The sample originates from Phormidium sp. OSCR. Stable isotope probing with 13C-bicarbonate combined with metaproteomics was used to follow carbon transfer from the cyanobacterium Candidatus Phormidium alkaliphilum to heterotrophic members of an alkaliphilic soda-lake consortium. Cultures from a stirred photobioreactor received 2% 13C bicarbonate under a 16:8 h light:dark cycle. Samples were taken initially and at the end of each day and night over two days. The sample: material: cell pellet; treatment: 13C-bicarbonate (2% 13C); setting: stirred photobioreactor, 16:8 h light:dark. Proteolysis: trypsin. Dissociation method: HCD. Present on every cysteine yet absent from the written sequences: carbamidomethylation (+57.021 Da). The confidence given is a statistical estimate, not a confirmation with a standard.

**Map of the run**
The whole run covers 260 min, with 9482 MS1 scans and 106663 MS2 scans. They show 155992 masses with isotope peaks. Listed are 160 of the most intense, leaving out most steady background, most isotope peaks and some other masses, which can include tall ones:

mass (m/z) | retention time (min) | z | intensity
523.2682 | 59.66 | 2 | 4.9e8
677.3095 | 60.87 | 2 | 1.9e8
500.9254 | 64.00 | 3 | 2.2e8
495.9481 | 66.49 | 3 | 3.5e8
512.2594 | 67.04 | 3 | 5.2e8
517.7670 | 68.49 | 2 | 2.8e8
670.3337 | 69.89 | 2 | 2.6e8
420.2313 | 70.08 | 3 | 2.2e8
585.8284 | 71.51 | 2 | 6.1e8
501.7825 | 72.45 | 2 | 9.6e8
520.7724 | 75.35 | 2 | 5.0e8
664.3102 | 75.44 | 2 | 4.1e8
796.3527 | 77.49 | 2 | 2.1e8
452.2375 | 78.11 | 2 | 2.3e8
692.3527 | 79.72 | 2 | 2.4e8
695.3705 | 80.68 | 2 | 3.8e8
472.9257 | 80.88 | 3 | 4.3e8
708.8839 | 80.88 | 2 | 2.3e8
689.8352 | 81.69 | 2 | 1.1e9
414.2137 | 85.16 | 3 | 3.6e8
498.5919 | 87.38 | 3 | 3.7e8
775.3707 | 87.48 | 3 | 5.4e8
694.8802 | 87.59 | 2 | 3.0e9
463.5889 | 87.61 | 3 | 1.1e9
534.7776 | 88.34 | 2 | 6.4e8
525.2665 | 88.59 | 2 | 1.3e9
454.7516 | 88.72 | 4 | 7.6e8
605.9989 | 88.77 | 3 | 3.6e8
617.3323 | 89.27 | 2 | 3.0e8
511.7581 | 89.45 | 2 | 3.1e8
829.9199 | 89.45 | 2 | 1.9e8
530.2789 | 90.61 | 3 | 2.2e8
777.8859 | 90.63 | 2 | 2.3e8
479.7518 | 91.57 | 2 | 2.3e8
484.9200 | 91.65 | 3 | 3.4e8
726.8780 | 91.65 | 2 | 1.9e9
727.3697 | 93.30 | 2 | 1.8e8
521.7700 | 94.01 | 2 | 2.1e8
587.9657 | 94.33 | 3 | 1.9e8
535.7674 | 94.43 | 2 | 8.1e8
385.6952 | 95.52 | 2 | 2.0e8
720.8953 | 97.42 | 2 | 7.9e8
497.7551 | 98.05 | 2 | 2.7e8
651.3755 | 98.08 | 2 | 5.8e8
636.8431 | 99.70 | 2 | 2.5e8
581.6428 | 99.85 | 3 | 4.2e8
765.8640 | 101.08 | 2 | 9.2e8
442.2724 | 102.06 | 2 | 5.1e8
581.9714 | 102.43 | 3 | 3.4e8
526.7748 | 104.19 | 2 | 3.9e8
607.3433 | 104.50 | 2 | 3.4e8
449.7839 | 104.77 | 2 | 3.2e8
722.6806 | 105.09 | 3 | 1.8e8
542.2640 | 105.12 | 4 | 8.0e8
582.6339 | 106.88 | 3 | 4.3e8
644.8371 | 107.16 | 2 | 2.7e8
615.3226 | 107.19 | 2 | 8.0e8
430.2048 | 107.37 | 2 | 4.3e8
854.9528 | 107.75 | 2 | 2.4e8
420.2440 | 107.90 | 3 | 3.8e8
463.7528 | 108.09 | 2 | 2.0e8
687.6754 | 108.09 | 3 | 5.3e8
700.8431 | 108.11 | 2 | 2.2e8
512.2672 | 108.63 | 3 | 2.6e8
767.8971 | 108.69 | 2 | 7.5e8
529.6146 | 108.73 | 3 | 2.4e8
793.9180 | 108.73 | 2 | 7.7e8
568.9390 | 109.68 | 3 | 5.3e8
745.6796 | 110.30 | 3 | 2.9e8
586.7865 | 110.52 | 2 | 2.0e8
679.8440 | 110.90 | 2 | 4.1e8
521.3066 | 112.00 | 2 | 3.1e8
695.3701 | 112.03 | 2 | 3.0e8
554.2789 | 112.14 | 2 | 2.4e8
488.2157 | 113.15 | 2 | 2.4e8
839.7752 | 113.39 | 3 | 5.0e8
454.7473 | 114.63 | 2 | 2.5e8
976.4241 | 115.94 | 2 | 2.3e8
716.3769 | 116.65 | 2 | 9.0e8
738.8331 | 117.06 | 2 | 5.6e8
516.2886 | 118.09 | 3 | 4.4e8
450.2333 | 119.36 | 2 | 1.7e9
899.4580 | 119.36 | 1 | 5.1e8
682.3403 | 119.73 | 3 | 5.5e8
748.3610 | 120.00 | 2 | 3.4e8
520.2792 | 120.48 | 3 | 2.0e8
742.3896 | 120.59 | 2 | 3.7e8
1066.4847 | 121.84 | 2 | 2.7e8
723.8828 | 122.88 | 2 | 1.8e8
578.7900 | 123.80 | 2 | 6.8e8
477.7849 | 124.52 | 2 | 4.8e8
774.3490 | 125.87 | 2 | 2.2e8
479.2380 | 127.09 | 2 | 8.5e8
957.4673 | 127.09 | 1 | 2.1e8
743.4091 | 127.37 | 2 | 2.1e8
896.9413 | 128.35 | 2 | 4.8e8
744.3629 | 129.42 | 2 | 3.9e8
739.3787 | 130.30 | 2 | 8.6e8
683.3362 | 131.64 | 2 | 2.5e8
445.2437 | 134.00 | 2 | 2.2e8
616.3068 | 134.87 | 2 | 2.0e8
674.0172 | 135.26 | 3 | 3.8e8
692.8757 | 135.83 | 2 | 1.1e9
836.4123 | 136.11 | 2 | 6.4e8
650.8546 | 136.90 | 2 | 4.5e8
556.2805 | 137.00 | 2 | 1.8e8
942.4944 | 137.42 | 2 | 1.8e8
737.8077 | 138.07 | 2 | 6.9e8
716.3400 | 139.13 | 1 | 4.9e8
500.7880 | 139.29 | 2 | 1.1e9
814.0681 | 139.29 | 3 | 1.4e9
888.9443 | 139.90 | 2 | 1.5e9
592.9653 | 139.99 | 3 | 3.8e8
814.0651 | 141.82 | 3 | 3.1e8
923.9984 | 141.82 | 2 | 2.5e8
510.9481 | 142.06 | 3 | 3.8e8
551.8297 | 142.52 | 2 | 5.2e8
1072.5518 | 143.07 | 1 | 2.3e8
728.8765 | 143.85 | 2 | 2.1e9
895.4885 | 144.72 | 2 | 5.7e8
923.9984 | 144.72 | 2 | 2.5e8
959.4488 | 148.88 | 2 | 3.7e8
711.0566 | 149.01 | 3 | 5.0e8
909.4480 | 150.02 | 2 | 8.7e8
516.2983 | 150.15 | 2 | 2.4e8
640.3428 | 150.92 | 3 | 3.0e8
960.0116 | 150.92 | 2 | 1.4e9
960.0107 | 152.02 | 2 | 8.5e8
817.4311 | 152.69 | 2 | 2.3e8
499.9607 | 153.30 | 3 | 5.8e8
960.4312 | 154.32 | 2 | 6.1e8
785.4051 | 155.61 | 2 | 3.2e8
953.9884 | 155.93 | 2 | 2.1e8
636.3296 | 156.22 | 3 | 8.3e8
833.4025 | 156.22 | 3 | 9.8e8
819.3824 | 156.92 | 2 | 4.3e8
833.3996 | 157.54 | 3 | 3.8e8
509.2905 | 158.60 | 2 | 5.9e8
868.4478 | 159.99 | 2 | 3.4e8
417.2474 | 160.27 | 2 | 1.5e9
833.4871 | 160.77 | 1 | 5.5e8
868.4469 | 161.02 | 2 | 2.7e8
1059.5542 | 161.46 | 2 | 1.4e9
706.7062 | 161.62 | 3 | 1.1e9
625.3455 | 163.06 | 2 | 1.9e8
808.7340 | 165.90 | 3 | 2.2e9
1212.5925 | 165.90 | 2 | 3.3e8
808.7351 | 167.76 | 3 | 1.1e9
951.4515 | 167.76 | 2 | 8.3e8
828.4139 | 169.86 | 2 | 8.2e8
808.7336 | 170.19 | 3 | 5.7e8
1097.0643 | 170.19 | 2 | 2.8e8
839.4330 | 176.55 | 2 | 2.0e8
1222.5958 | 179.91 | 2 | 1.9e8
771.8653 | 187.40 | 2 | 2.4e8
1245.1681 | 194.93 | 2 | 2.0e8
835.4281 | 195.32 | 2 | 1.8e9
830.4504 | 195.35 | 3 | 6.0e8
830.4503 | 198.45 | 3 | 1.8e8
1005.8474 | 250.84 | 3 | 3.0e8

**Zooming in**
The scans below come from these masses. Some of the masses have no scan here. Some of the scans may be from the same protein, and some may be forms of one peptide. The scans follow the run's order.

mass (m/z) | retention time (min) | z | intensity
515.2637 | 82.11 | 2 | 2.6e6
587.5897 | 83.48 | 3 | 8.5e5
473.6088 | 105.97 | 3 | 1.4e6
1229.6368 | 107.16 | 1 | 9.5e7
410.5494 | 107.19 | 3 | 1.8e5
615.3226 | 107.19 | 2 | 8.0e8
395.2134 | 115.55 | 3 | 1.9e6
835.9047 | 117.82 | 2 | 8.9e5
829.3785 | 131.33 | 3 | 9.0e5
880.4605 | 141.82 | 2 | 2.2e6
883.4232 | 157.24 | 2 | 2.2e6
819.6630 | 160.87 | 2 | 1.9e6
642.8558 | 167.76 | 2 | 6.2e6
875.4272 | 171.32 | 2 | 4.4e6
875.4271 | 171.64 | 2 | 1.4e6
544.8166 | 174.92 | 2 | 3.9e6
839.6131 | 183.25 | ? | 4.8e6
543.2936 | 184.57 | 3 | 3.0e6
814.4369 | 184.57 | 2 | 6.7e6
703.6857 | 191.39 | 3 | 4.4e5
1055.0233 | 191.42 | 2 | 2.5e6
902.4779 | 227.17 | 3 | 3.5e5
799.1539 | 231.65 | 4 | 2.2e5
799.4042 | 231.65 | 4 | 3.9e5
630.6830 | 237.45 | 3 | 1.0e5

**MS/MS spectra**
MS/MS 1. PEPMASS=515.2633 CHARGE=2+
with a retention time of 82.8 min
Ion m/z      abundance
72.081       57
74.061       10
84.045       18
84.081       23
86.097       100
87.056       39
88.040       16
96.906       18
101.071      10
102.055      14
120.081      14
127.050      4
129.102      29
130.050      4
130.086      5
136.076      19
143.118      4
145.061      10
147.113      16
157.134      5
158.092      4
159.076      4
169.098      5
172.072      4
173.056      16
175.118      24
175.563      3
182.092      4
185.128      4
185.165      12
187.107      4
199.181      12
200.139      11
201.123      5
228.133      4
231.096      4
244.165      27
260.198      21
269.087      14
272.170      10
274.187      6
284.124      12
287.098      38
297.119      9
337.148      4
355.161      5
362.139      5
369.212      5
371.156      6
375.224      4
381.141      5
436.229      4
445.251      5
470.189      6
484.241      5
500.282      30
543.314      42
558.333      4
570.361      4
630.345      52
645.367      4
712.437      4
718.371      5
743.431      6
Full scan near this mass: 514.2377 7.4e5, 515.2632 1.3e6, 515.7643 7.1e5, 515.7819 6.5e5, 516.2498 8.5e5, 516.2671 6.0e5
Proposed peptide: DGNISPADIK
Confidence: firm, 99%
Labelled peaks: [(84.08, "immonium K-NH3"), (86.10, "immonium L/I"), (87.06, "immonium N"), (88.04, "a1"), (129.10, "y1-H2O"), (130.09, "y1-NH3"), (145.06, "a2"), (147.11, "y1"), (173.06, "b2"), (260.20, "y2"), (269.09, "b3-H2O"), (284.12, "internal PAD"), (287.10, "b3"), (369.21, "internal ISPA"), (371.16, "internal SPAD"), (375.22, "y3"), (470.19, "b5-NH3"), (543.31, "y5"), (630.35, "y6"), (743.43, "y7")]

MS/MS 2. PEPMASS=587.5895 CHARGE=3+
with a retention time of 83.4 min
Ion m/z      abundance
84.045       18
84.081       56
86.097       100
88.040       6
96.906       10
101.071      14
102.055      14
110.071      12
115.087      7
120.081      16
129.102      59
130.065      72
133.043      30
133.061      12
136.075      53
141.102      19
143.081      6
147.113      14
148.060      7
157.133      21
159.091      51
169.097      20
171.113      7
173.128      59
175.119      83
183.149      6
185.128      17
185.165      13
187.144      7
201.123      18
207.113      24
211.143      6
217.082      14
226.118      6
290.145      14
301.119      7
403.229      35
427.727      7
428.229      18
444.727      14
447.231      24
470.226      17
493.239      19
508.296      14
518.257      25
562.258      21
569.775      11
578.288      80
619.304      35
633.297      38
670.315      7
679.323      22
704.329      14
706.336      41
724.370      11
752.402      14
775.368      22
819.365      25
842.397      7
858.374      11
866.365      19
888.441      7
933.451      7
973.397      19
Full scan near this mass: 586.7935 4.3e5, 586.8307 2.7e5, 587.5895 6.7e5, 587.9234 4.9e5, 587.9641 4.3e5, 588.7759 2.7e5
Proposed peptide: KSGGYWTDCSTDLDR
Confidence: firm, 99%
Labelled peaks: [(84.08, "immonium K-NH3"), (86.10, "immonium L/I"), (88.04, "immonium D"), (133.04, "immonium C(cam)"), (136.08, "immonium Y"), (159.09, "immonium W"), (175.12, "y1"), (290.15, "y2"), (403.23, "y3"), (493.24, "b5"), (518.26, "y4"), (619.30, "y5"), (679.32, "b6"), (706.34, "y6"), (866.37, "y7")]

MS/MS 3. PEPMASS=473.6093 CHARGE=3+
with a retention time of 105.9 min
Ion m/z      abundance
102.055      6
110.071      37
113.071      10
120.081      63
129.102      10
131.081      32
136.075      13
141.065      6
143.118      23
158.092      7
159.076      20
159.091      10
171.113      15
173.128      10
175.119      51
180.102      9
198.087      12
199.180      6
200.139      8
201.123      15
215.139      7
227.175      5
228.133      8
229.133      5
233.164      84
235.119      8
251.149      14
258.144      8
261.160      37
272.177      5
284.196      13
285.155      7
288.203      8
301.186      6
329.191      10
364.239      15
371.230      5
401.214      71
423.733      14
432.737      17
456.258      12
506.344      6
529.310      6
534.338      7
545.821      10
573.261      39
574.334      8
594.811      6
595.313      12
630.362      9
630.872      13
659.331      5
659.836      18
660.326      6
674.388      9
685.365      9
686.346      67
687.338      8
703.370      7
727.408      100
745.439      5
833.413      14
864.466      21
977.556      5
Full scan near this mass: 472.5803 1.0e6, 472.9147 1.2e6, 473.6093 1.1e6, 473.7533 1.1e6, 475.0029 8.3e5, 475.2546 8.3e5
Proposed peptide: ASGILLHPTSLPGR
Confidence: firm, 99%
Labelled peaks: [(110.07, "immonium H"), (131.08, "a2"), (141.07, "b2-H2O"), (158.09, "y1-NH3"), (159.08, "b2"), (175.12, "y1"), (198.09, "b3-H2O"), (258.14, "internal SGI"), (284.20, "internal GIL"), (329.19, "y3"), (371.23, "internal SGIL"), (423.73, "y8-H2O++"), (432.74, "y8++"), (529.31, "y5"), (545.82, "b11++"), (630.36, "y6"), (630.87, "y12++"), (674.39, "y13++"), (727.41, "y7"), (864.47, "y8")]

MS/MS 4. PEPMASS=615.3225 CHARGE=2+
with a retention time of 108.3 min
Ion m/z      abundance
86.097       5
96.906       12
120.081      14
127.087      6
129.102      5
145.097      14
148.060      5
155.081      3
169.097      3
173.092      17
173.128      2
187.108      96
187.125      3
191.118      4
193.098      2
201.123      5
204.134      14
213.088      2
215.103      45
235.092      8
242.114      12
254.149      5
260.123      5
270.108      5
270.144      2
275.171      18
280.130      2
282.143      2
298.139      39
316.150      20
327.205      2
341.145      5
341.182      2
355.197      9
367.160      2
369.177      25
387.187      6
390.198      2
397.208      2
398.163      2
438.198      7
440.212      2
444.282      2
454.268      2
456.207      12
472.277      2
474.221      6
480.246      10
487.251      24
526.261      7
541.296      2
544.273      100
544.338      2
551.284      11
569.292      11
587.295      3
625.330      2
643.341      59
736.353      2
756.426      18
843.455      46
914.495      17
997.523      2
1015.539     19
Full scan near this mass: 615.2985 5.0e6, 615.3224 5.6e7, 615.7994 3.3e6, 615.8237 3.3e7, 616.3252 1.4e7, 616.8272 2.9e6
Proposed peptide: DVTASLVGPDAGK
Confidence: firm, 99%
Labelled peaks: [(86.10, "immonium L/I"), (127.09, "internal GP-CO"), (129.10, "y1-H2O"), (145.10, "internal TA-CO"), (155.08, "internal GP"), (173.09, "internal TA"), (173.13, "internal VT-CO"), (187.11, "a2"), (201.12, "internal VT"), (204.13, "y2"), (213.09, "internal PD"), (215.10, "b2"), (242.11, "internal TAS-H2O"), (254.15, "internal VGP"), (260.12, "internal TAS"), (270.11, "internal GPD"), (275.17, "y3"), (298.14, "b3-H2O"), (316.15, "b3"), (341.15, "internal GPDA"), (369.18, "b4-H2O"), (387.19, "b4"), (390.20, "y4"), (456.21, "b5-H2O"), (474.22, "b5"), (487.25, "y5"), (526.26, "y6-H2O"), (544.27, "y6"), (569.29, "b6-H2O"), (625.33, "y7-H2O"), (643.34, "y7"), (756.43, "y8"), (843.46, "y9"), (914.50, "y10"), (997.52, "y11-H2O"), (1015.54, "y11")]

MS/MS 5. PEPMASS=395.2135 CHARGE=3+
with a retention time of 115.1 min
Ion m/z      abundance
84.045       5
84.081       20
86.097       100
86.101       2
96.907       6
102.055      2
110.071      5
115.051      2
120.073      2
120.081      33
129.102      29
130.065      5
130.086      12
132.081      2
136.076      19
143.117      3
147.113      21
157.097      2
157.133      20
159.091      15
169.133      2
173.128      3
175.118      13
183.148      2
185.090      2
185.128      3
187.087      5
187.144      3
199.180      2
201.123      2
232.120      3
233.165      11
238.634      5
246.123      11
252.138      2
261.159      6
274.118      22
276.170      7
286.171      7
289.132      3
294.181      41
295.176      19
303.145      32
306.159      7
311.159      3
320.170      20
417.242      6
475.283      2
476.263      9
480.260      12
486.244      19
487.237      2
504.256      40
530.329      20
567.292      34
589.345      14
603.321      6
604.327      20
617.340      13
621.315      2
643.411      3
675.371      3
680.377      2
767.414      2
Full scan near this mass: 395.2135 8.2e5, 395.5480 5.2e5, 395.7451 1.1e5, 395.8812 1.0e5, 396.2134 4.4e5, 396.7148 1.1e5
Proposed peptide: YRPSLSWFK
Confidence: firm, 99%
From: Photosystem I P700 chlorophyll a apoprotein A2 (psaB, K9VGE0, Phormidium nigroviride)
Labelled peaks: [(84.08, "immonium K-NH3"), (86.10, "immonium L/I"), (120.08, "immonium F"), (129.10, "y1-H2O"), (130.09, "y1-NH3"), (136.08, "immonium Y"), (147.11, "y1"), (157.10, "internal PS-CO"), (159.09, "immonium W"), (173.13, "internal SL-CO"), (185.09, "internal PS"), (201.12, "internal SL"), (232.12, "y3-NH3++"), (246.12, "internal SW-CO"), (274.12, "internal SW"), (276.17, "y2-H2O"), (294.18, "y2"), (303.15, "b2-NH3"), (320.17, "b2"), (476.26, "a4"), (480.26, "y3"), (486.24, "b4-H2O"), (504.26, "b4"), (567.29, "y4"), (589.35, "a5"), (617.34, "b5"), (680.38, "y5"), (767.41, "y6")]

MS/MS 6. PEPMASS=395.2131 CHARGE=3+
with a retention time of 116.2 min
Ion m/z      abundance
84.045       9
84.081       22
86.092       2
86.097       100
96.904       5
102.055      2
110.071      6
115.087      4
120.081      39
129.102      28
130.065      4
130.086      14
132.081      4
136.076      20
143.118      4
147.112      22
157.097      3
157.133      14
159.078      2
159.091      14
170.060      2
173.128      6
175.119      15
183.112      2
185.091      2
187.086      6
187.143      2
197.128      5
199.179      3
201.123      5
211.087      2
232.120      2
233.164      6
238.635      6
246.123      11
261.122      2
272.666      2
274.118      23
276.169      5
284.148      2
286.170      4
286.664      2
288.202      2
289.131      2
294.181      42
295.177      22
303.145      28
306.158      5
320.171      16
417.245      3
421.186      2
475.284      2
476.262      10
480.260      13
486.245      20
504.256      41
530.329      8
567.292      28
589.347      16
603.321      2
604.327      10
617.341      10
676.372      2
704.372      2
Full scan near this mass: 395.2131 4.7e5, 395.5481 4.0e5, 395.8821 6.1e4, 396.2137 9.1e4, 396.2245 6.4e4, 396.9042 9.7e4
Same precursor as scan 5. The peaks in common include that scan's b2, b4, b5, y1, y2, y3 and y4.
Proposed peptide: YRPSLSWFK
Confidence: firm, 99%
From: Photosystem I P700 chlorophyll a apoprotein A2 (psaB, K9VGE0, Phormidium nigroviride)
Labelled peaks: [(84.08, "immonium K-NH3"), (86.10, "immonium L/I"), (120.08, "immonium F"), (129.10, "y1-H2O"), (130.09, "y1-NH3"), (136.08, "immonium Y"), (147.11, "y1"), (157.10, "internal PS-CO"), (159.09, "immonium W"), (173.13, "internal SL-CO"), (183.11, "internal SL-H2O"), (185.09, "internal PS"), (201.12, "internal SL"), (232.12, "y3-NH3++"), (246.12, "internal SW-CO"), (274.12, "internal SW"), (276.17, "y2-H2O"), (284.15, "y4++"), (294.18, "y2"), (303.15, "b2-NH3"), (320.17, "b2"), (421.19, "internal SWF"), (476.26, "a4"), (480.26, "y3"), (486.25, "b4-H2O"), (504.26, "b4"), (567.29, "y4"), (589.35, "a5"), (617.34, "b5"), (676.37, "a6"), (704.37, "b6")]

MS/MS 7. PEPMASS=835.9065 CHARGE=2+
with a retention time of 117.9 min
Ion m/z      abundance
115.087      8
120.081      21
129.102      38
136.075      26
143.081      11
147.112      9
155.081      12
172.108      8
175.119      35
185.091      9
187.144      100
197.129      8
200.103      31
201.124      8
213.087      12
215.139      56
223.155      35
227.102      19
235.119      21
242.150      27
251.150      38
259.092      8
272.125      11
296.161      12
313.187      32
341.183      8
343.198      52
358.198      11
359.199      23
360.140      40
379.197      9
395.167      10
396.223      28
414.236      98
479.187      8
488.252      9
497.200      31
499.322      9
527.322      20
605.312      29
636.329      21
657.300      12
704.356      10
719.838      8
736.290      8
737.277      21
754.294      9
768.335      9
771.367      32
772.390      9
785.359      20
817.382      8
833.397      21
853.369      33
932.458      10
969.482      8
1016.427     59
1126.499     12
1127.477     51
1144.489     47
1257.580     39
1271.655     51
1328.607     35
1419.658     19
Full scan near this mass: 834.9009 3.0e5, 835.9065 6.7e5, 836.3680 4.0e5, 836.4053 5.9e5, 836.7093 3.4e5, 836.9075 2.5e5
Proposed peptide: TLQAIQYVQEHPDE
Confidence: firm, 99%
Labelled peaks: [(136.08, "immonium Y"), (172.11, "internal QA-CO"), (185.09, "internal PD-CO"), (187.14, "a2"), (197.13, "b2-H2O"), (200.10, "internal QA"), (213.09, "internal PD"), (215.14, "b2"), (235.12, "internal HP"), (242.15, "internal LQ"), (313.19, "internal LQA"), (343.20, "b3"), (360.14, "y3"), (395.17, "internal QEH"), (396.22, "b4-H2O"), (414.24, "b4"), (479.19, "y4-H2O"), (497.20, "y4"), (499.32, "a5"), (527.32, "b5"), (719.84, "y12-H2O++"), (736.29, "y6-H2O"), (737.28, "y6-NH3"), (754.29, "y6"), (853.37, "y7"), (1016.43, "y8"), (1127.48, "y9-NH3"), (1144.49, "y9"), (1257.58, "y10"), (1328.61, "y11")]

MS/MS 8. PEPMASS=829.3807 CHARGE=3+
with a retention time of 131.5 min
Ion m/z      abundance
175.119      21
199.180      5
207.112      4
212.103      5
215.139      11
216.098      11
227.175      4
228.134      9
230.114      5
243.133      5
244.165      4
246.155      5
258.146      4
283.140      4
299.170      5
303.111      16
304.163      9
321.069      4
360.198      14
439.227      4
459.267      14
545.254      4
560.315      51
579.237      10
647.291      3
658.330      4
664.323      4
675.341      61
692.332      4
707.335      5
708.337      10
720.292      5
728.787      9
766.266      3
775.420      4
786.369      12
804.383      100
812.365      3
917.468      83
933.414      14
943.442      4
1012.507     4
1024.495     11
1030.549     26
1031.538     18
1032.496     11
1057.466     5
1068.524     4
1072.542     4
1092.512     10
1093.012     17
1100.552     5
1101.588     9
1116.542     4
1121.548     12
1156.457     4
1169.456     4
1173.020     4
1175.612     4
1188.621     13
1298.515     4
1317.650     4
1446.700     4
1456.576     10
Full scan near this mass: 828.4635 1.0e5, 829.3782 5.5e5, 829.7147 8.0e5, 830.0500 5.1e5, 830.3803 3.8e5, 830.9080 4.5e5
Proposed peptide: AACCGSGTFKEESALLEDTVNAR
Confidence: firm, 99%
Labelled peaks: [(175.12, "y1"), (199.18, "internal LL-CO"), (215.14, "internal LE-CO"), (227.18, "internal LL"), (243.13, "internal LE"), (246.16, "y2"), (258.15, "internal KE"), (303.11, "b3"), (321.07, "internal CC"), (360.20, "y3"), (459.27, "y4"), (560.32, "y5"), (675.34, "y6"), (728.79, "b14++"), (786.37, "y7-H2O"), (804.38, "y7"), (917.47, "y8"), (1012.51, "y19++"), (1030.55, "y9"), (1092.51, "y20++"), (1093.01, "y20++ isotope"), (1101.59, "y10"), (1169.46, "b11"), (1188.62, "y11"), (1298.52, "b12"), (1317.65, "y12"), (1446.70, "y13"), (1456.58, "b14")]

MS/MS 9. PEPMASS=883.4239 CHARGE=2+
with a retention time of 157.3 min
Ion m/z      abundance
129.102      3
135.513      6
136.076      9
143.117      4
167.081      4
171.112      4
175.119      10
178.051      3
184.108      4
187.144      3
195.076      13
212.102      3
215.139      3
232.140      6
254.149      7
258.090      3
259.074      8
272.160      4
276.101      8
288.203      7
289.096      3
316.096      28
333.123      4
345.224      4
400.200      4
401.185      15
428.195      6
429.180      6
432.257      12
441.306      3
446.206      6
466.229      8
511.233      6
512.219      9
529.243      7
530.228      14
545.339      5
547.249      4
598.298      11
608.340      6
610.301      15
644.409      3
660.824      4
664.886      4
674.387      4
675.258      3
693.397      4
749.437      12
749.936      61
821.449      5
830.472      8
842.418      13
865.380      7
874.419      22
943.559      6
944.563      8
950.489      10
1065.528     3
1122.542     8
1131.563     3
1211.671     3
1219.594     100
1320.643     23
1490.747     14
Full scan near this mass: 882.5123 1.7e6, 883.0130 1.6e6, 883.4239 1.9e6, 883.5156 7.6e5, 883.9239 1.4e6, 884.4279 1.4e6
Proposed peptide: QM(ox)GLTPGDEFEISLGR
Confidence: firm, 99%
Labelled peaks: [(143.12, "internal GL-CO"), (171.11, "internal GL"), (175.12, "y1"), (187.14, "internal LT-CO"), (212.10, "b2-CH4SO"), (215.14, "internal LT"), (232.14, "y2"), (254.15, "internal GLT-H2O"), (258.09, "b2-H2O"), (259.07, "b2-NH3"), (272.16, "internal GLT"), (276.10, "b2"), (316.10, "b3-NH3"), (333.12, "b3"), (345.22, "y3"), (428.20, "b4-H2O"), (429.18, "b4-NH3"), (432.26, "y4"), (446.21, "b4"), (529.24, "b5-H2O"), (530.23, "b5-NH3"), (545.34, "y5"), (547.25, "b5"), (610.30, "y11++"), (660.82, "y12++"), (674.39, "y6"), (675.26, "internal PGDEFE"), (821.45, "y7"), (874.42, "p-H2O++"), (950.49, "y8"), (1065.53, "y9"), (1122.54, "y10"), (1219.59, "y11"), (1320.64, "y12"), (1490.75, "y14")]

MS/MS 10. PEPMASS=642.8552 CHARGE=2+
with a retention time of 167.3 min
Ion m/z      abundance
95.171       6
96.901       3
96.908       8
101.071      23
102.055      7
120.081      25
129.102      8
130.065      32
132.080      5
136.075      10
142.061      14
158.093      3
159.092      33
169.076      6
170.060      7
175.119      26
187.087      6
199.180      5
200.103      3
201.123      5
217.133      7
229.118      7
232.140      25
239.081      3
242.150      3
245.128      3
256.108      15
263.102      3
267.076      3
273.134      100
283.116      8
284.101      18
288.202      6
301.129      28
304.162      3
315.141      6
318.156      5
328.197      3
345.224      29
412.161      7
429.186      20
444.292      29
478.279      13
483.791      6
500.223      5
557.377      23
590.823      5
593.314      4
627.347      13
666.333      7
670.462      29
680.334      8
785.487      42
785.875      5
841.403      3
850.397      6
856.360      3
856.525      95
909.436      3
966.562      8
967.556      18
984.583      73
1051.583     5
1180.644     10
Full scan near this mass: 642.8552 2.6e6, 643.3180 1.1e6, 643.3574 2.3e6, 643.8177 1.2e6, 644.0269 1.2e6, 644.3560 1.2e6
Proposed peptide: NWQADLIVLGR
Confidence: firm, 99%
Labelled peaks: [(101.07, "immonium Q"), (158.09, "y1-NH3"), (159.09, "immonium W"), (175.12, "y1"), (200.10, "internal QA"), (201.12, "internal DL-CO"), (229.12, "internal DL"), (232.14, "y2"), (273.13, "a2"), (283.12, "b2-H2O"), (284.10, "b2-NH3"), (301.13, "b2"), (328.20, "y3-NH3"), (345.22, "y3"), (412.16, "b3-NH3"), (429.19, "b3"), (444.29, "y4"), (483.79, "y9-H2O++"), (500.22, "b4"), (557.38, "y5"), (670.46, "y6"), (785.49, "y7"), (856.53, "y8"), (967.56, "y9-NH3"), (984.58, "y9")]

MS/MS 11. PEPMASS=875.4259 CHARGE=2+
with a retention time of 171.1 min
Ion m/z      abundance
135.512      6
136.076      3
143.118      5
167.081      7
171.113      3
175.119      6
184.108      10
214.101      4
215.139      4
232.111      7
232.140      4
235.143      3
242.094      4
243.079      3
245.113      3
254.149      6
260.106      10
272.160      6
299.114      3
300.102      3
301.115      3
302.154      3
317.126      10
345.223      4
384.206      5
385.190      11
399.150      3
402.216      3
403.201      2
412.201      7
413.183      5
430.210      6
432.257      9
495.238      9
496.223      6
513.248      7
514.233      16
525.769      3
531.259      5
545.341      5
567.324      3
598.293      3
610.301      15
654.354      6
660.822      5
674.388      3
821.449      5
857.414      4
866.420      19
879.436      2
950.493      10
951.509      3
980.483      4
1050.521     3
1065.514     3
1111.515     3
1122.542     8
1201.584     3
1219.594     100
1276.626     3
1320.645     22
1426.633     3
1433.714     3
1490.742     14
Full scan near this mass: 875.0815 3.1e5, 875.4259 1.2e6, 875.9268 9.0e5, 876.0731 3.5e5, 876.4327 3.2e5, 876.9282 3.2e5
Against scan 9, this peptide measures about 16.00 Da lighter. The peaks in common include scan 9's y8, y9, y10, y11, y11++, y12, y12++ and y14. Shifted by that mass: that scan's b2 to 260.11, b3 to 317.13, b4 to 430.21, b5 to 531.26.
Proposed peptide: QMGLTPGDEFEISLGR
Confidence: firm, 99%
Labelled peaks: [(143.12, "internal GL-CO"), (171.11, "internal GL"), (175.12, "y1"), (215.14, "internal LT"), (232.11, "a2"), (232.14, "y2"), (242.09, "b2-H2O"), (243.08, "b2-NH3"), (254.15, "internal GLT-H2O"), (260.11, "b2"), (272.16, "internal GLT"), (299.11, "b3-H2O"), (300.10, "b3-NH3"), (302.15, "internal MGL"), (317.13, "b3"), (345.22, "y3"), (399.15, "internal PGDE"), (402.22, "a4"), (403.20, "internal MGLT"), (412.20, "b4-H2O"), (413.18, "b4-NH3"), (430.21, "b4"), (432.26, "y4"), (513.25, "b5-H2O"), (514.23, "b5-NH3"), (531.26, "b5"), (545.34, "y5"), (610.30, "y11++"), (660.82, "y12++"), (674.39, "y6"), (821.45, "y7"), (866.42, "p-H2O++"), (950.49, "y8"), (1065.51, "y9"), (1122.54, "y10"), (1201.58, "y11-H2O"), (1219.59, "y11"), (1320.65, "y12"), (1433.71, "y13"), (1490.74, "y14")]

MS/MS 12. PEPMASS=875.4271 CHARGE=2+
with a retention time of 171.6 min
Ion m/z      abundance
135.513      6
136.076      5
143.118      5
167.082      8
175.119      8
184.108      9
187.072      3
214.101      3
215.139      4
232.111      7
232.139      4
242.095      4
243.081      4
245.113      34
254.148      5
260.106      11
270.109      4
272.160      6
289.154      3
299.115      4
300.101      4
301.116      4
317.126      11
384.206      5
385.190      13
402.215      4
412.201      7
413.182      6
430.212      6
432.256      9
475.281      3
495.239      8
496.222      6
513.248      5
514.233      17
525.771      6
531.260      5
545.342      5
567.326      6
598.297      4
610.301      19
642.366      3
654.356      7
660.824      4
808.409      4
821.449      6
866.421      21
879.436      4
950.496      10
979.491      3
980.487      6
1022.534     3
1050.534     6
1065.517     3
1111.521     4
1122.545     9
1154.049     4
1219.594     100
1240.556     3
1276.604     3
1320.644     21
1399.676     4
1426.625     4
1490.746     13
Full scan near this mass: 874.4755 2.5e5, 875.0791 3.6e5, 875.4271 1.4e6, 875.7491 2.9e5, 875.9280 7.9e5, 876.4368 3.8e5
The same precursor as scan 11. Recurring here: scan 11's y8, y9, y10, y11, y11++, y12, y12++ and y14.
Proposed peptide: QMGLTPGDEFEISLGR
Confidence: firm, 99%
Labelled peaks: [(175.12, "y1"), (215.14, "internal LT"), (232.11, "a2"), (232.14, "y2"), (242.10, "b2-H2O"), (243.08, "b2-NH3"), (254.15, "internal GLT-H2O"), (260.11, "b2"), (270.11, "internal PGD"), (272.16, "internal GLT"), (299.12, "b3-H2O"), (300.10, "b3-NH3"), (317.13, "b3"), (402.22, "a4"), (412.20, "b4-H2O"), (413.18, "b4-NH3"), (430.21, "b4"), (432.26, "y4"), (513.25, "b5-H2O"), (514.23, "b5-NH3"), (531.26, "b5"), (545.34, "y5"), (610.30, "y11++"), (660.82, "y12++"), (821.45, "y7"), (866.42, "p-H2O++"), (950.50, "y8"), (1065.52, "y9"), (1122.55, "y10"), (1219.59, "y11"), (1320.64, "y12"), (1490.75, "y14")]

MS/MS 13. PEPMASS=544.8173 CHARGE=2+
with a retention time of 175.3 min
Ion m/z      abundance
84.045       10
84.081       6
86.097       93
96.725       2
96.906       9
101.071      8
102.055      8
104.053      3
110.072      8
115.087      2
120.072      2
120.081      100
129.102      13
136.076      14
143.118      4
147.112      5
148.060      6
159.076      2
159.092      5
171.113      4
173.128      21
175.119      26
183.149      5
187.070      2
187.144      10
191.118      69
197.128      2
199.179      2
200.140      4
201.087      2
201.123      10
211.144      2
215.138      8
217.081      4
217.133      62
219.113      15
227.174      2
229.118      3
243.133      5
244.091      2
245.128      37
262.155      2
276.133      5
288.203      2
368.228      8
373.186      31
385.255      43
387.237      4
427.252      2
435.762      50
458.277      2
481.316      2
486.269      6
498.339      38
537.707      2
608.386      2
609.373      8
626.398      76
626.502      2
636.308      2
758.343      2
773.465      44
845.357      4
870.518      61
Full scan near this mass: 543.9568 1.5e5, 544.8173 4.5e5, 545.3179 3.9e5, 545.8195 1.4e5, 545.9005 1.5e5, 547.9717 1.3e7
Proposed peptide: AFPFQIPLR
Confidence: firm, 98%
Labelled peaks: [(84.05, "immonium Q-NH3"), (86.10, "immonium L/I"), (101.07, "immonium Q"), (120.08, "immonium F"), (175.12, "y1"), (183.15, "internal IP-CO"), (191.12, "a2"), (211.14, "internal IP"), (217.13, "internal FP-CO"), (219.11, "b2"), (245.13, "internal FP"), (276.13, "internal FQ"), (288.20, "y2"), (368.23, "y3-NH3"), (373.19, "internal PFQ"), (385.26, "y3"), (387.24, "y6++"), (427.25, "y7-NH3++"), (435.76, "y7++"), (481.32, "y4-NH3"), (486.27, "internal PFQI"), (498.34, "y4"), (609.37, "y5-NH3"), (626.40, "y5"), (773.47, "y6"), (870.52, "y7")]

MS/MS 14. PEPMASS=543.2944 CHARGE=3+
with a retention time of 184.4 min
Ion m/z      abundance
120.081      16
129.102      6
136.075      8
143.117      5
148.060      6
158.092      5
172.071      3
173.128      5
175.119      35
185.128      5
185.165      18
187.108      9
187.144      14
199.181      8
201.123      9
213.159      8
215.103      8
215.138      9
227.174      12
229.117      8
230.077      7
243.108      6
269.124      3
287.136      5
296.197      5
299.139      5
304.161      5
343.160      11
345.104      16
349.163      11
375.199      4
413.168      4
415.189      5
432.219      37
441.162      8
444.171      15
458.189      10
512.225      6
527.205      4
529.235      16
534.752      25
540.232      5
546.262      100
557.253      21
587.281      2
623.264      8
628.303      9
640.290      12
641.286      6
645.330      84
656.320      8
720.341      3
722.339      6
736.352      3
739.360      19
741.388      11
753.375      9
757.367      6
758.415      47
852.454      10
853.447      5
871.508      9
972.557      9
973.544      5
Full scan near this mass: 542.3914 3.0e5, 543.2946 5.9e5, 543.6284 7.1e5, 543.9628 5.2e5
Proposed peptide: VDNDLVTILVNGAER
Confidence: firm, 99%
Labelled peaks: [(158.09, "y1-NH3"), (172.07, "internal NG"), (173.13, "internal VT-CO"), (175.12, "y1"), (185.17, "internal LV-CO"), (187.11, "a2"), (187.14, "internal TI-CO"), (199.18, "internal IL-CO"), (201.12, "internal VT"), (213.16, "internal LV"), (215.10, "b2"), (215.14, "internal TI"), (227.17, "internal IL"), (229.12, "internal DL"), (230.08, "internal DN"), (243.11, "internal NGA"), (287.14, "y2-NH3"), (304.16, "y2"), (343.16, "internal NDL"), (345.10, "internal DND"), (375.20, "y3"), (415.19, "y4-NH3"), (432.22, "y4"), (444.17, "b4"), (458.19, "internal DNDL"), (529.24, "y5-NH3"), (540.23, "b5-NH3"), (546.26, "y5"), (557.25, "b5"), (628.30, "y6-NH3"), (645.33, "y6"), (656.32, "b6"), (739.36, "b7-H2O"), (741.39, "y7-NH3"), (757.37, "b7"), (758.42, "y7"), (852.45, "b8-H2O"), (871.51, "y8"), (972.56, "y9")]

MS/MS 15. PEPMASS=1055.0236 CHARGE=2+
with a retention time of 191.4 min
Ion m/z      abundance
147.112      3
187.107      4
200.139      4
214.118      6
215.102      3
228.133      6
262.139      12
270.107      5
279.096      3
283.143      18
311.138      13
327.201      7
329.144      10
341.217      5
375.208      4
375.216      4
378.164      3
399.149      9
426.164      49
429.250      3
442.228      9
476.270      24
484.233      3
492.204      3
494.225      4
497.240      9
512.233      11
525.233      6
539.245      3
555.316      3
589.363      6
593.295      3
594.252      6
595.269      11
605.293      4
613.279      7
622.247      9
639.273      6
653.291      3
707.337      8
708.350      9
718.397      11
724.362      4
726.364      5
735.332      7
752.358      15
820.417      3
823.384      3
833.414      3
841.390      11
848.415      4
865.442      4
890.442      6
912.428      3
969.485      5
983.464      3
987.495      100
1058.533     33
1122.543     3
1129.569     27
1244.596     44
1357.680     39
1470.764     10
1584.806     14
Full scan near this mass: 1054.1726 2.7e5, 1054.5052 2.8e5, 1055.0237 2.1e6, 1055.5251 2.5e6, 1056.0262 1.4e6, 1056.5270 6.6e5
Proposed peptide: FYDVNLLDAAPGDEITIDK
Confidence: firm, 99%
Labelled peaks: [(147.11, "y1"), (187.11, "internal DV-CO"), (200.14, "internal NL-CO"), (214.12, "internal VN"), (215.10, "internal DV"), (228.13, "internal NL"), (262.14, "y2"), (270.11, "internal PGD"), (279.10, "internal YD"), (283.14, "a2"), (311.14, "b2"), (327.20, "internal VNL"), (329.14, "internal DVN"), (341.22, "internal NLL"), (378.16, "internal YDV"), (399.15, "internal PGDE"), (426.16, "b3"), (442.23, "internal DVNL"), (476.27, "y4"), (492.20, "internal YDVN"), (497.24, "a4"), (512.23, "internal PGDEI"), (525.23, "b4"), (613.28, "internal PGDEIT"), (622.25, "b5-NH3"), (639.27, "b5"), (718.40, "y6"), (724.36, "a6"), (735.33, "b6-NH3"), (752.36, "b6"), (833.41, "y7"), (848.42, "b7-NH3"), (865.44, "b7"), (890.44, "y8"), (969.49, "y9-H2O"), (987.50, "y9"), (1058.53, "y10"), (1122.54, "b10"), (1129.57, "y11"), (1244.60, "y12"), (1357.68, "y13"), (1470.76, "y14"), (1584.81, "y15")]

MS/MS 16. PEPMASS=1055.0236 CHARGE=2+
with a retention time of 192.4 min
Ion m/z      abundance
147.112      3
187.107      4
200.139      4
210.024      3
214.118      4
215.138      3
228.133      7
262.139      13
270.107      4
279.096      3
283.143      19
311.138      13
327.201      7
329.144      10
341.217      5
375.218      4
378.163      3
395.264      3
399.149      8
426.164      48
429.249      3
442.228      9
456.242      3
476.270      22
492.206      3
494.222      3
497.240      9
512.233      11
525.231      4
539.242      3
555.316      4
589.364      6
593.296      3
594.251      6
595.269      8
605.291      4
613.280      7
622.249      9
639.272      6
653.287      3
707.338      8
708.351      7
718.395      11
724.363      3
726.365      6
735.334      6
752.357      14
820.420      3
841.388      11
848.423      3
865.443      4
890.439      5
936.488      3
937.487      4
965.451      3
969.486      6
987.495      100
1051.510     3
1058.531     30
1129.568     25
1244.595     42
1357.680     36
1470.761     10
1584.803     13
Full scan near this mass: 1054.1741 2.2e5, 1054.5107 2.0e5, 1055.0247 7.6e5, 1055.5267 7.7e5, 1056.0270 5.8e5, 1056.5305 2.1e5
The same precursor as scan 15. Recurring here: scan 15's y8, y9, y10, y11, y12, y13, y14 and y15.
Proposed peptide: FYDVNLLDAAPGDEITIDK
Confidence: firm, 99%
Labelled peaks: [(147.11, "y1"), (200.14, "internal NL-CO"), (214.12, "internal VN"), (215.14, "internal IT"), (228.13, "internal NL"), (262.14, "y2"), (270.11, "internal PGD"), (279.10, "internal YD"), (283.14, "a2"), (311.14, "b2"), (327.20, "internal VNL"), (329.14, "internal DVN"), (341.22, "internal NLL"), (375.22, "y3"), (378.16, "internal YDV"), (399.15, "internal PGDE"), (426.16, "b3"), (442.23, "internal DVNL"), (456.24, "internal NLLD"), (476.27, "y4"), (492.21, "internal YDVN"), (497.24, "a4"), (512.23, "internal PGDEI"), (525.23, "b4"), (613.28, "internal PGDEIT"), (622.25, "b5-NH3"), (639.27, "b5"), (718.40, "y6"), (724.36, "a6"), (735.33, "b6-NH3"), (752.36, "b6"), (865.44, "b7"), (890.44, "y8"), (969.49, "y9-H2O"), (987.50, "y9"), (1051.51, "b9"), (1058.53, "y10"), (1129.57, "y11"), (1244.60, "y12"), (1357.68, "y13"), (1470.76, "y14"), (1584.80, "y15")]

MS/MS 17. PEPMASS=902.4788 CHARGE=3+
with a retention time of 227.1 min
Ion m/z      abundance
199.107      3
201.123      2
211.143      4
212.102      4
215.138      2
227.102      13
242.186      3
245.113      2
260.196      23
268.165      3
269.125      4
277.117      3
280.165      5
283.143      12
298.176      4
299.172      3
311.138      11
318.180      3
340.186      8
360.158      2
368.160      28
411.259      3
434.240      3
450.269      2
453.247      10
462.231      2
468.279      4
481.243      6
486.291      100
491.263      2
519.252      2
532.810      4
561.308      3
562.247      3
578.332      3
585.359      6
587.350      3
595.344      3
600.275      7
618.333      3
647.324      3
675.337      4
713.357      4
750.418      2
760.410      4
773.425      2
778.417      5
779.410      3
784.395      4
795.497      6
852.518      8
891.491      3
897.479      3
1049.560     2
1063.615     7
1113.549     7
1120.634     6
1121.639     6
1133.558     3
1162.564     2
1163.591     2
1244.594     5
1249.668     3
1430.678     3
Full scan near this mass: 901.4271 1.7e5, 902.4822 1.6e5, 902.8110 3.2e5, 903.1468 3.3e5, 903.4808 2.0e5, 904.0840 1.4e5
Proposed peptide: no reliable match

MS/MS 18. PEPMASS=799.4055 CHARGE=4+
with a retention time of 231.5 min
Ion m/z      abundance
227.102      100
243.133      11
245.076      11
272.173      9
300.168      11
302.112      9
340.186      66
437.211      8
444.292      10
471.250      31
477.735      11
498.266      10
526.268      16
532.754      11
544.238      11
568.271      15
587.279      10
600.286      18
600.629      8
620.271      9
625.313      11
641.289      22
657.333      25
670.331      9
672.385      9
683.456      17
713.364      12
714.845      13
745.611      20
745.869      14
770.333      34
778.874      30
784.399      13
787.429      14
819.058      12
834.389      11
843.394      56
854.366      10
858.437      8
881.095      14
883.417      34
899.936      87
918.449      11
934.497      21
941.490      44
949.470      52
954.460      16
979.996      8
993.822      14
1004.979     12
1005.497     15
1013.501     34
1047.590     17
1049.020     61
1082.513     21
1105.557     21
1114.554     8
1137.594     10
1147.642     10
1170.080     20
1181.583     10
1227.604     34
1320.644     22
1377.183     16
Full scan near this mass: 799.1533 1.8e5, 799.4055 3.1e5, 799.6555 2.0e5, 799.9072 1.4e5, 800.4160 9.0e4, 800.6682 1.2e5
Proposed peptide: ITPELWDEIAQVIEQN(deam)EKDGYYLNRR as its M+1 isotope
Confidence: tentative, 40%
Labelled peaks: [(227.10, "internal PE"), (243.13, "internal EL"), (245.08, "internal DE"), (272.17, "internal LW-CO"), (300.17, "internal LW"), (302.11, "internal WD"), (340.19, "internal PEL"), (471.25, "y7++"), (526.27, "internal PELW"), (544.24, "internal ELWD"), (600.29, "y14+++"), (641.29, "internal PELWD"), (657.33, "y10++"), (714.85, "y11++"), (745.61, "y24++++"), (770.33, "internal PELWDE"), (778.87, "y12++"), (834.39, "y13-H2O++"), (843.39, "y13++"), (899.94, "y14++"), (918.45, "y22+++"), (941.49, "y7"), (949.47, "y15++"), (993.82, "y24+++"), (1004.98, "y16-NH3++"), (1013.50, "y16++"), (1049.02, "y17++"), (1105.56, "y18++"), (1170.08, "y19++"), (1227.60, "y20++"), (1320.64, "y21++"), (1377.18, "y22++")]

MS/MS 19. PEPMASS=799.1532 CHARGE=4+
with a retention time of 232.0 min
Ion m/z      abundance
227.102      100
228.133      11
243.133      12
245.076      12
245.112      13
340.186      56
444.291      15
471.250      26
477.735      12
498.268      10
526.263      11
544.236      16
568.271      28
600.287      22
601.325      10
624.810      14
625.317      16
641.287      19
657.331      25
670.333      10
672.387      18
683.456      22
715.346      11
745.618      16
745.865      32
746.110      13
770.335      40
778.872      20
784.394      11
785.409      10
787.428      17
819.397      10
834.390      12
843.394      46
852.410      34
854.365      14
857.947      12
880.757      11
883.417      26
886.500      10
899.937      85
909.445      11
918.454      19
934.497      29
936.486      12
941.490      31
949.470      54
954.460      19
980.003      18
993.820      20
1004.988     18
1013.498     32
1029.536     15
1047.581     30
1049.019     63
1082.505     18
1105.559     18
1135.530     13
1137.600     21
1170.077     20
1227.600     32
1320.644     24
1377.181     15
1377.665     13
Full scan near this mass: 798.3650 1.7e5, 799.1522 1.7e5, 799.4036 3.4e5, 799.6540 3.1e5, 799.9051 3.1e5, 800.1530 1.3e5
Proposed peptide: ITPELWDEIAQVIEQN(deam)EKDGYYLNRR
Confidence: good, 85%
Close rivals: ITPELWDEIAQVIEQ(deam)NEKDGYYLNRR [speculative, 15%]
The fragments leave the site open.
Labelled peaks for the leading candidate: [(227.10, "internal PE"), (228.13, "internal QV"), (243.13, "internal EL"), (245.08, "internal DE"), (340.19, "internal PEL"), (471.25, "y7++"), (526.26, "internal PELW"), (544.24, "internal ELWD"), (600.29, "y14+++"), (641.29, "internal PELWD"), (657.33, "y10++"), (745.62, "y24++++"), (745.87, "y24++++ isotope"), (746.11, "y24++++ 2nd isotope"), (770.34, "internal PELWDE"), (778.87, "y12++"), (834.39, "y13-H2O++"), (843.39, "y13++"), (880.76, "y21+++"), (899.94, "y14++"), (918.45, "y22+++"), (941.49, "y7"), (949.47, "y15++"), (993.82, "y24+++"), (1004.99, "y16-NH3++"), (1013.50, "y16++"), (1049.02, "y17++"), (1105.56, "y18++"), (1170.08, "y19++"), (1227.60, "y20++"), (1320.64, "y21++"), (1377.18, "y22++")]

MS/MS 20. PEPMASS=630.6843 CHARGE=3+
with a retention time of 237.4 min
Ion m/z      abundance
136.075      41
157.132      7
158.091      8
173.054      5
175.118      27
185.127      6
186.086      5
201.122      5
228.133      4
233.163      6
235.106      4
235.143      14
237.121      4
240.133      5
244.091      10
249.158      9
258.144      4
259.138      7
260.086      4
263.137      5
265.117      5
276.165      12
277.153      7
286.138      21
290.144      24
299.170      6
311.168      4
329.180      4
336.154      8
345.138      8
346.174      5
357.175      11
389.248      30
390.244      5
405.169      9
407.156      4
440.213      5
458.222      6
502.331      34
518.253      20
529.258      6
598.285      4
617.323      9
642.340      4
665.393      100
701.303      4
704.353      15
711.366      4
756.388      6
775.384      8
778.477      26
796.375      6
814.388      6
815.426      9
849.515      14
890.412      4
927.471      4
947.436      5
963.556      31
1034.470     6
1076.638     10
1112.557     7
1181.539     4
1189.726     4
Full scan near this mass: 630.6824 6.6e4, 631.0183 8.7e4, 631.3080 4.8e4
Proposed peptide: GDLATDQLLNAIYLITR
Confidence: firm, 99%
Labelled peaks: [(136.08, "immonium Y"), (157.13, "internal LA-CO"), (158.09, "y1-NH3"), (173.05, "b2"), (175.12, "y1"), (185.13, "internal LA"), (186.09, "internal NA"), (228.13, "internal LN"), (244.09, "internal DQ"), (249.16, "internal IY-CO"), (258.14, "a3"), (259.14, "y2-NH3"), (276.17, "y2"), (277.15, "internal IY"), (286.14, "b3"), (299.17, "internal LNA"), (329.18, "a4"), (345.14, "internal TDQ"), (357.18, "b4"), (389.25, "y3"), (440.21, "b5-H2O"), (458.22, "b5"), (502.33, "y4"), (665.39, "y5"), (701.30, "b7"), (778.48, "y6"), (796.38, "b8-H2O"), (814.39, "b8"), (849.52, "y7"), (927.47, "b9"), (963.56, "y8"), (1076.64, "y9"), (1112.56, "b11"), (1189.73, "y10")]
Probable co-eluting peptide: YVTYAIFSGDASVLDDR (3+), giving b2 263.14, y2 290.14, y3 405.17, y4 518.25, b5 598.29, y5 617.32, y6 704.35, b6 711.37, y7 775.38, y8 890.41, y9 947.44, y10 1034.47, y11 1181.54

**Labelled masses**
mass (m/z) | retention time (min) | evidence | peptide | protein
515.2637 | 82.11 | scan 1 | DGNISPADIK | -
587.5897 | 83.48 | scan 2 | KSGGYWTDCSTDLDR | -
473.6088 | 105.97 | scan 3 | ASGILLHPTSLPGR | -
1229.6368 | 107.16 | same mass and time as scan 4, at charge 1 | DVTASLVGPDAGK | -
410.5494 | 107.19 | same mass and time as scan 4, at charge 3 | DVTASLVGPDAGK | -
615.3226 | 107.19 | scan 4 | DVTASLVGPDAGK | -
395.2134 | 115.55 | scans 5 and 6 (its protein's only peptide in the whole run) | YRPSLSWFK | psaB (rests on one peptide)
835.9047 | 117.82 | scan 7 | TLQAIQYVQEHPDE | -
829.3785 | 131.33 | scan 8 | AACCGSGTFKEESALLEDTVNAR | -
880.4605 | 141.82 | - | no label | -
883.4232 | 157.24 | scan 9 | QM(ox)GLTPGDEFEISLGR | -
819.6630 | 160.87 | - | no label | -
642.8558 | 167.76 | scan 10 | NWQADLIVLGR | -
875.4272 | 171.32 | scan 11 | QMGLTPGDEFEISLGR | -
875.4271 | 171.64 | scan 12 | QMGLTPGDEFEISLGR | -
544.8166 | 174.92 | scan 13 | AFPFQIPLR | -
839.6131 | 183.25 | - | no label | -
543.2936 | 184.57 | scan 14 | VDNDLVTILVNGAER | -
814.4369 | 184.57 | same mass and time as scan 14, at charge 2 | VDNDLVTILVNGAER | -
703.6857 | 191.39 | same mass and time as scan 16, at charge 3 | FYDVNLLDAAPGDEITIDK | -
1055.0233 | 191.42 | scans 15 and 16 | FYDVNLLDAAPGDEITIDK | -
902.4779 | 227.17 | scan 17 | no label | -
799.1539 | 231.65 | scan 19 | ITPELWDEIAQVIEQN(deam)EKDGYYLNRR (site uncertain) | -
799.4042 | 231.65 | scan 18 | ITPELWDEIAQVIEQN(deam)EKDGYYLNRR as its M+1 isotope (only a guess) | -
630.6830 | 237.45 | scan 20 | GDLATDQLLNAIYLITR | -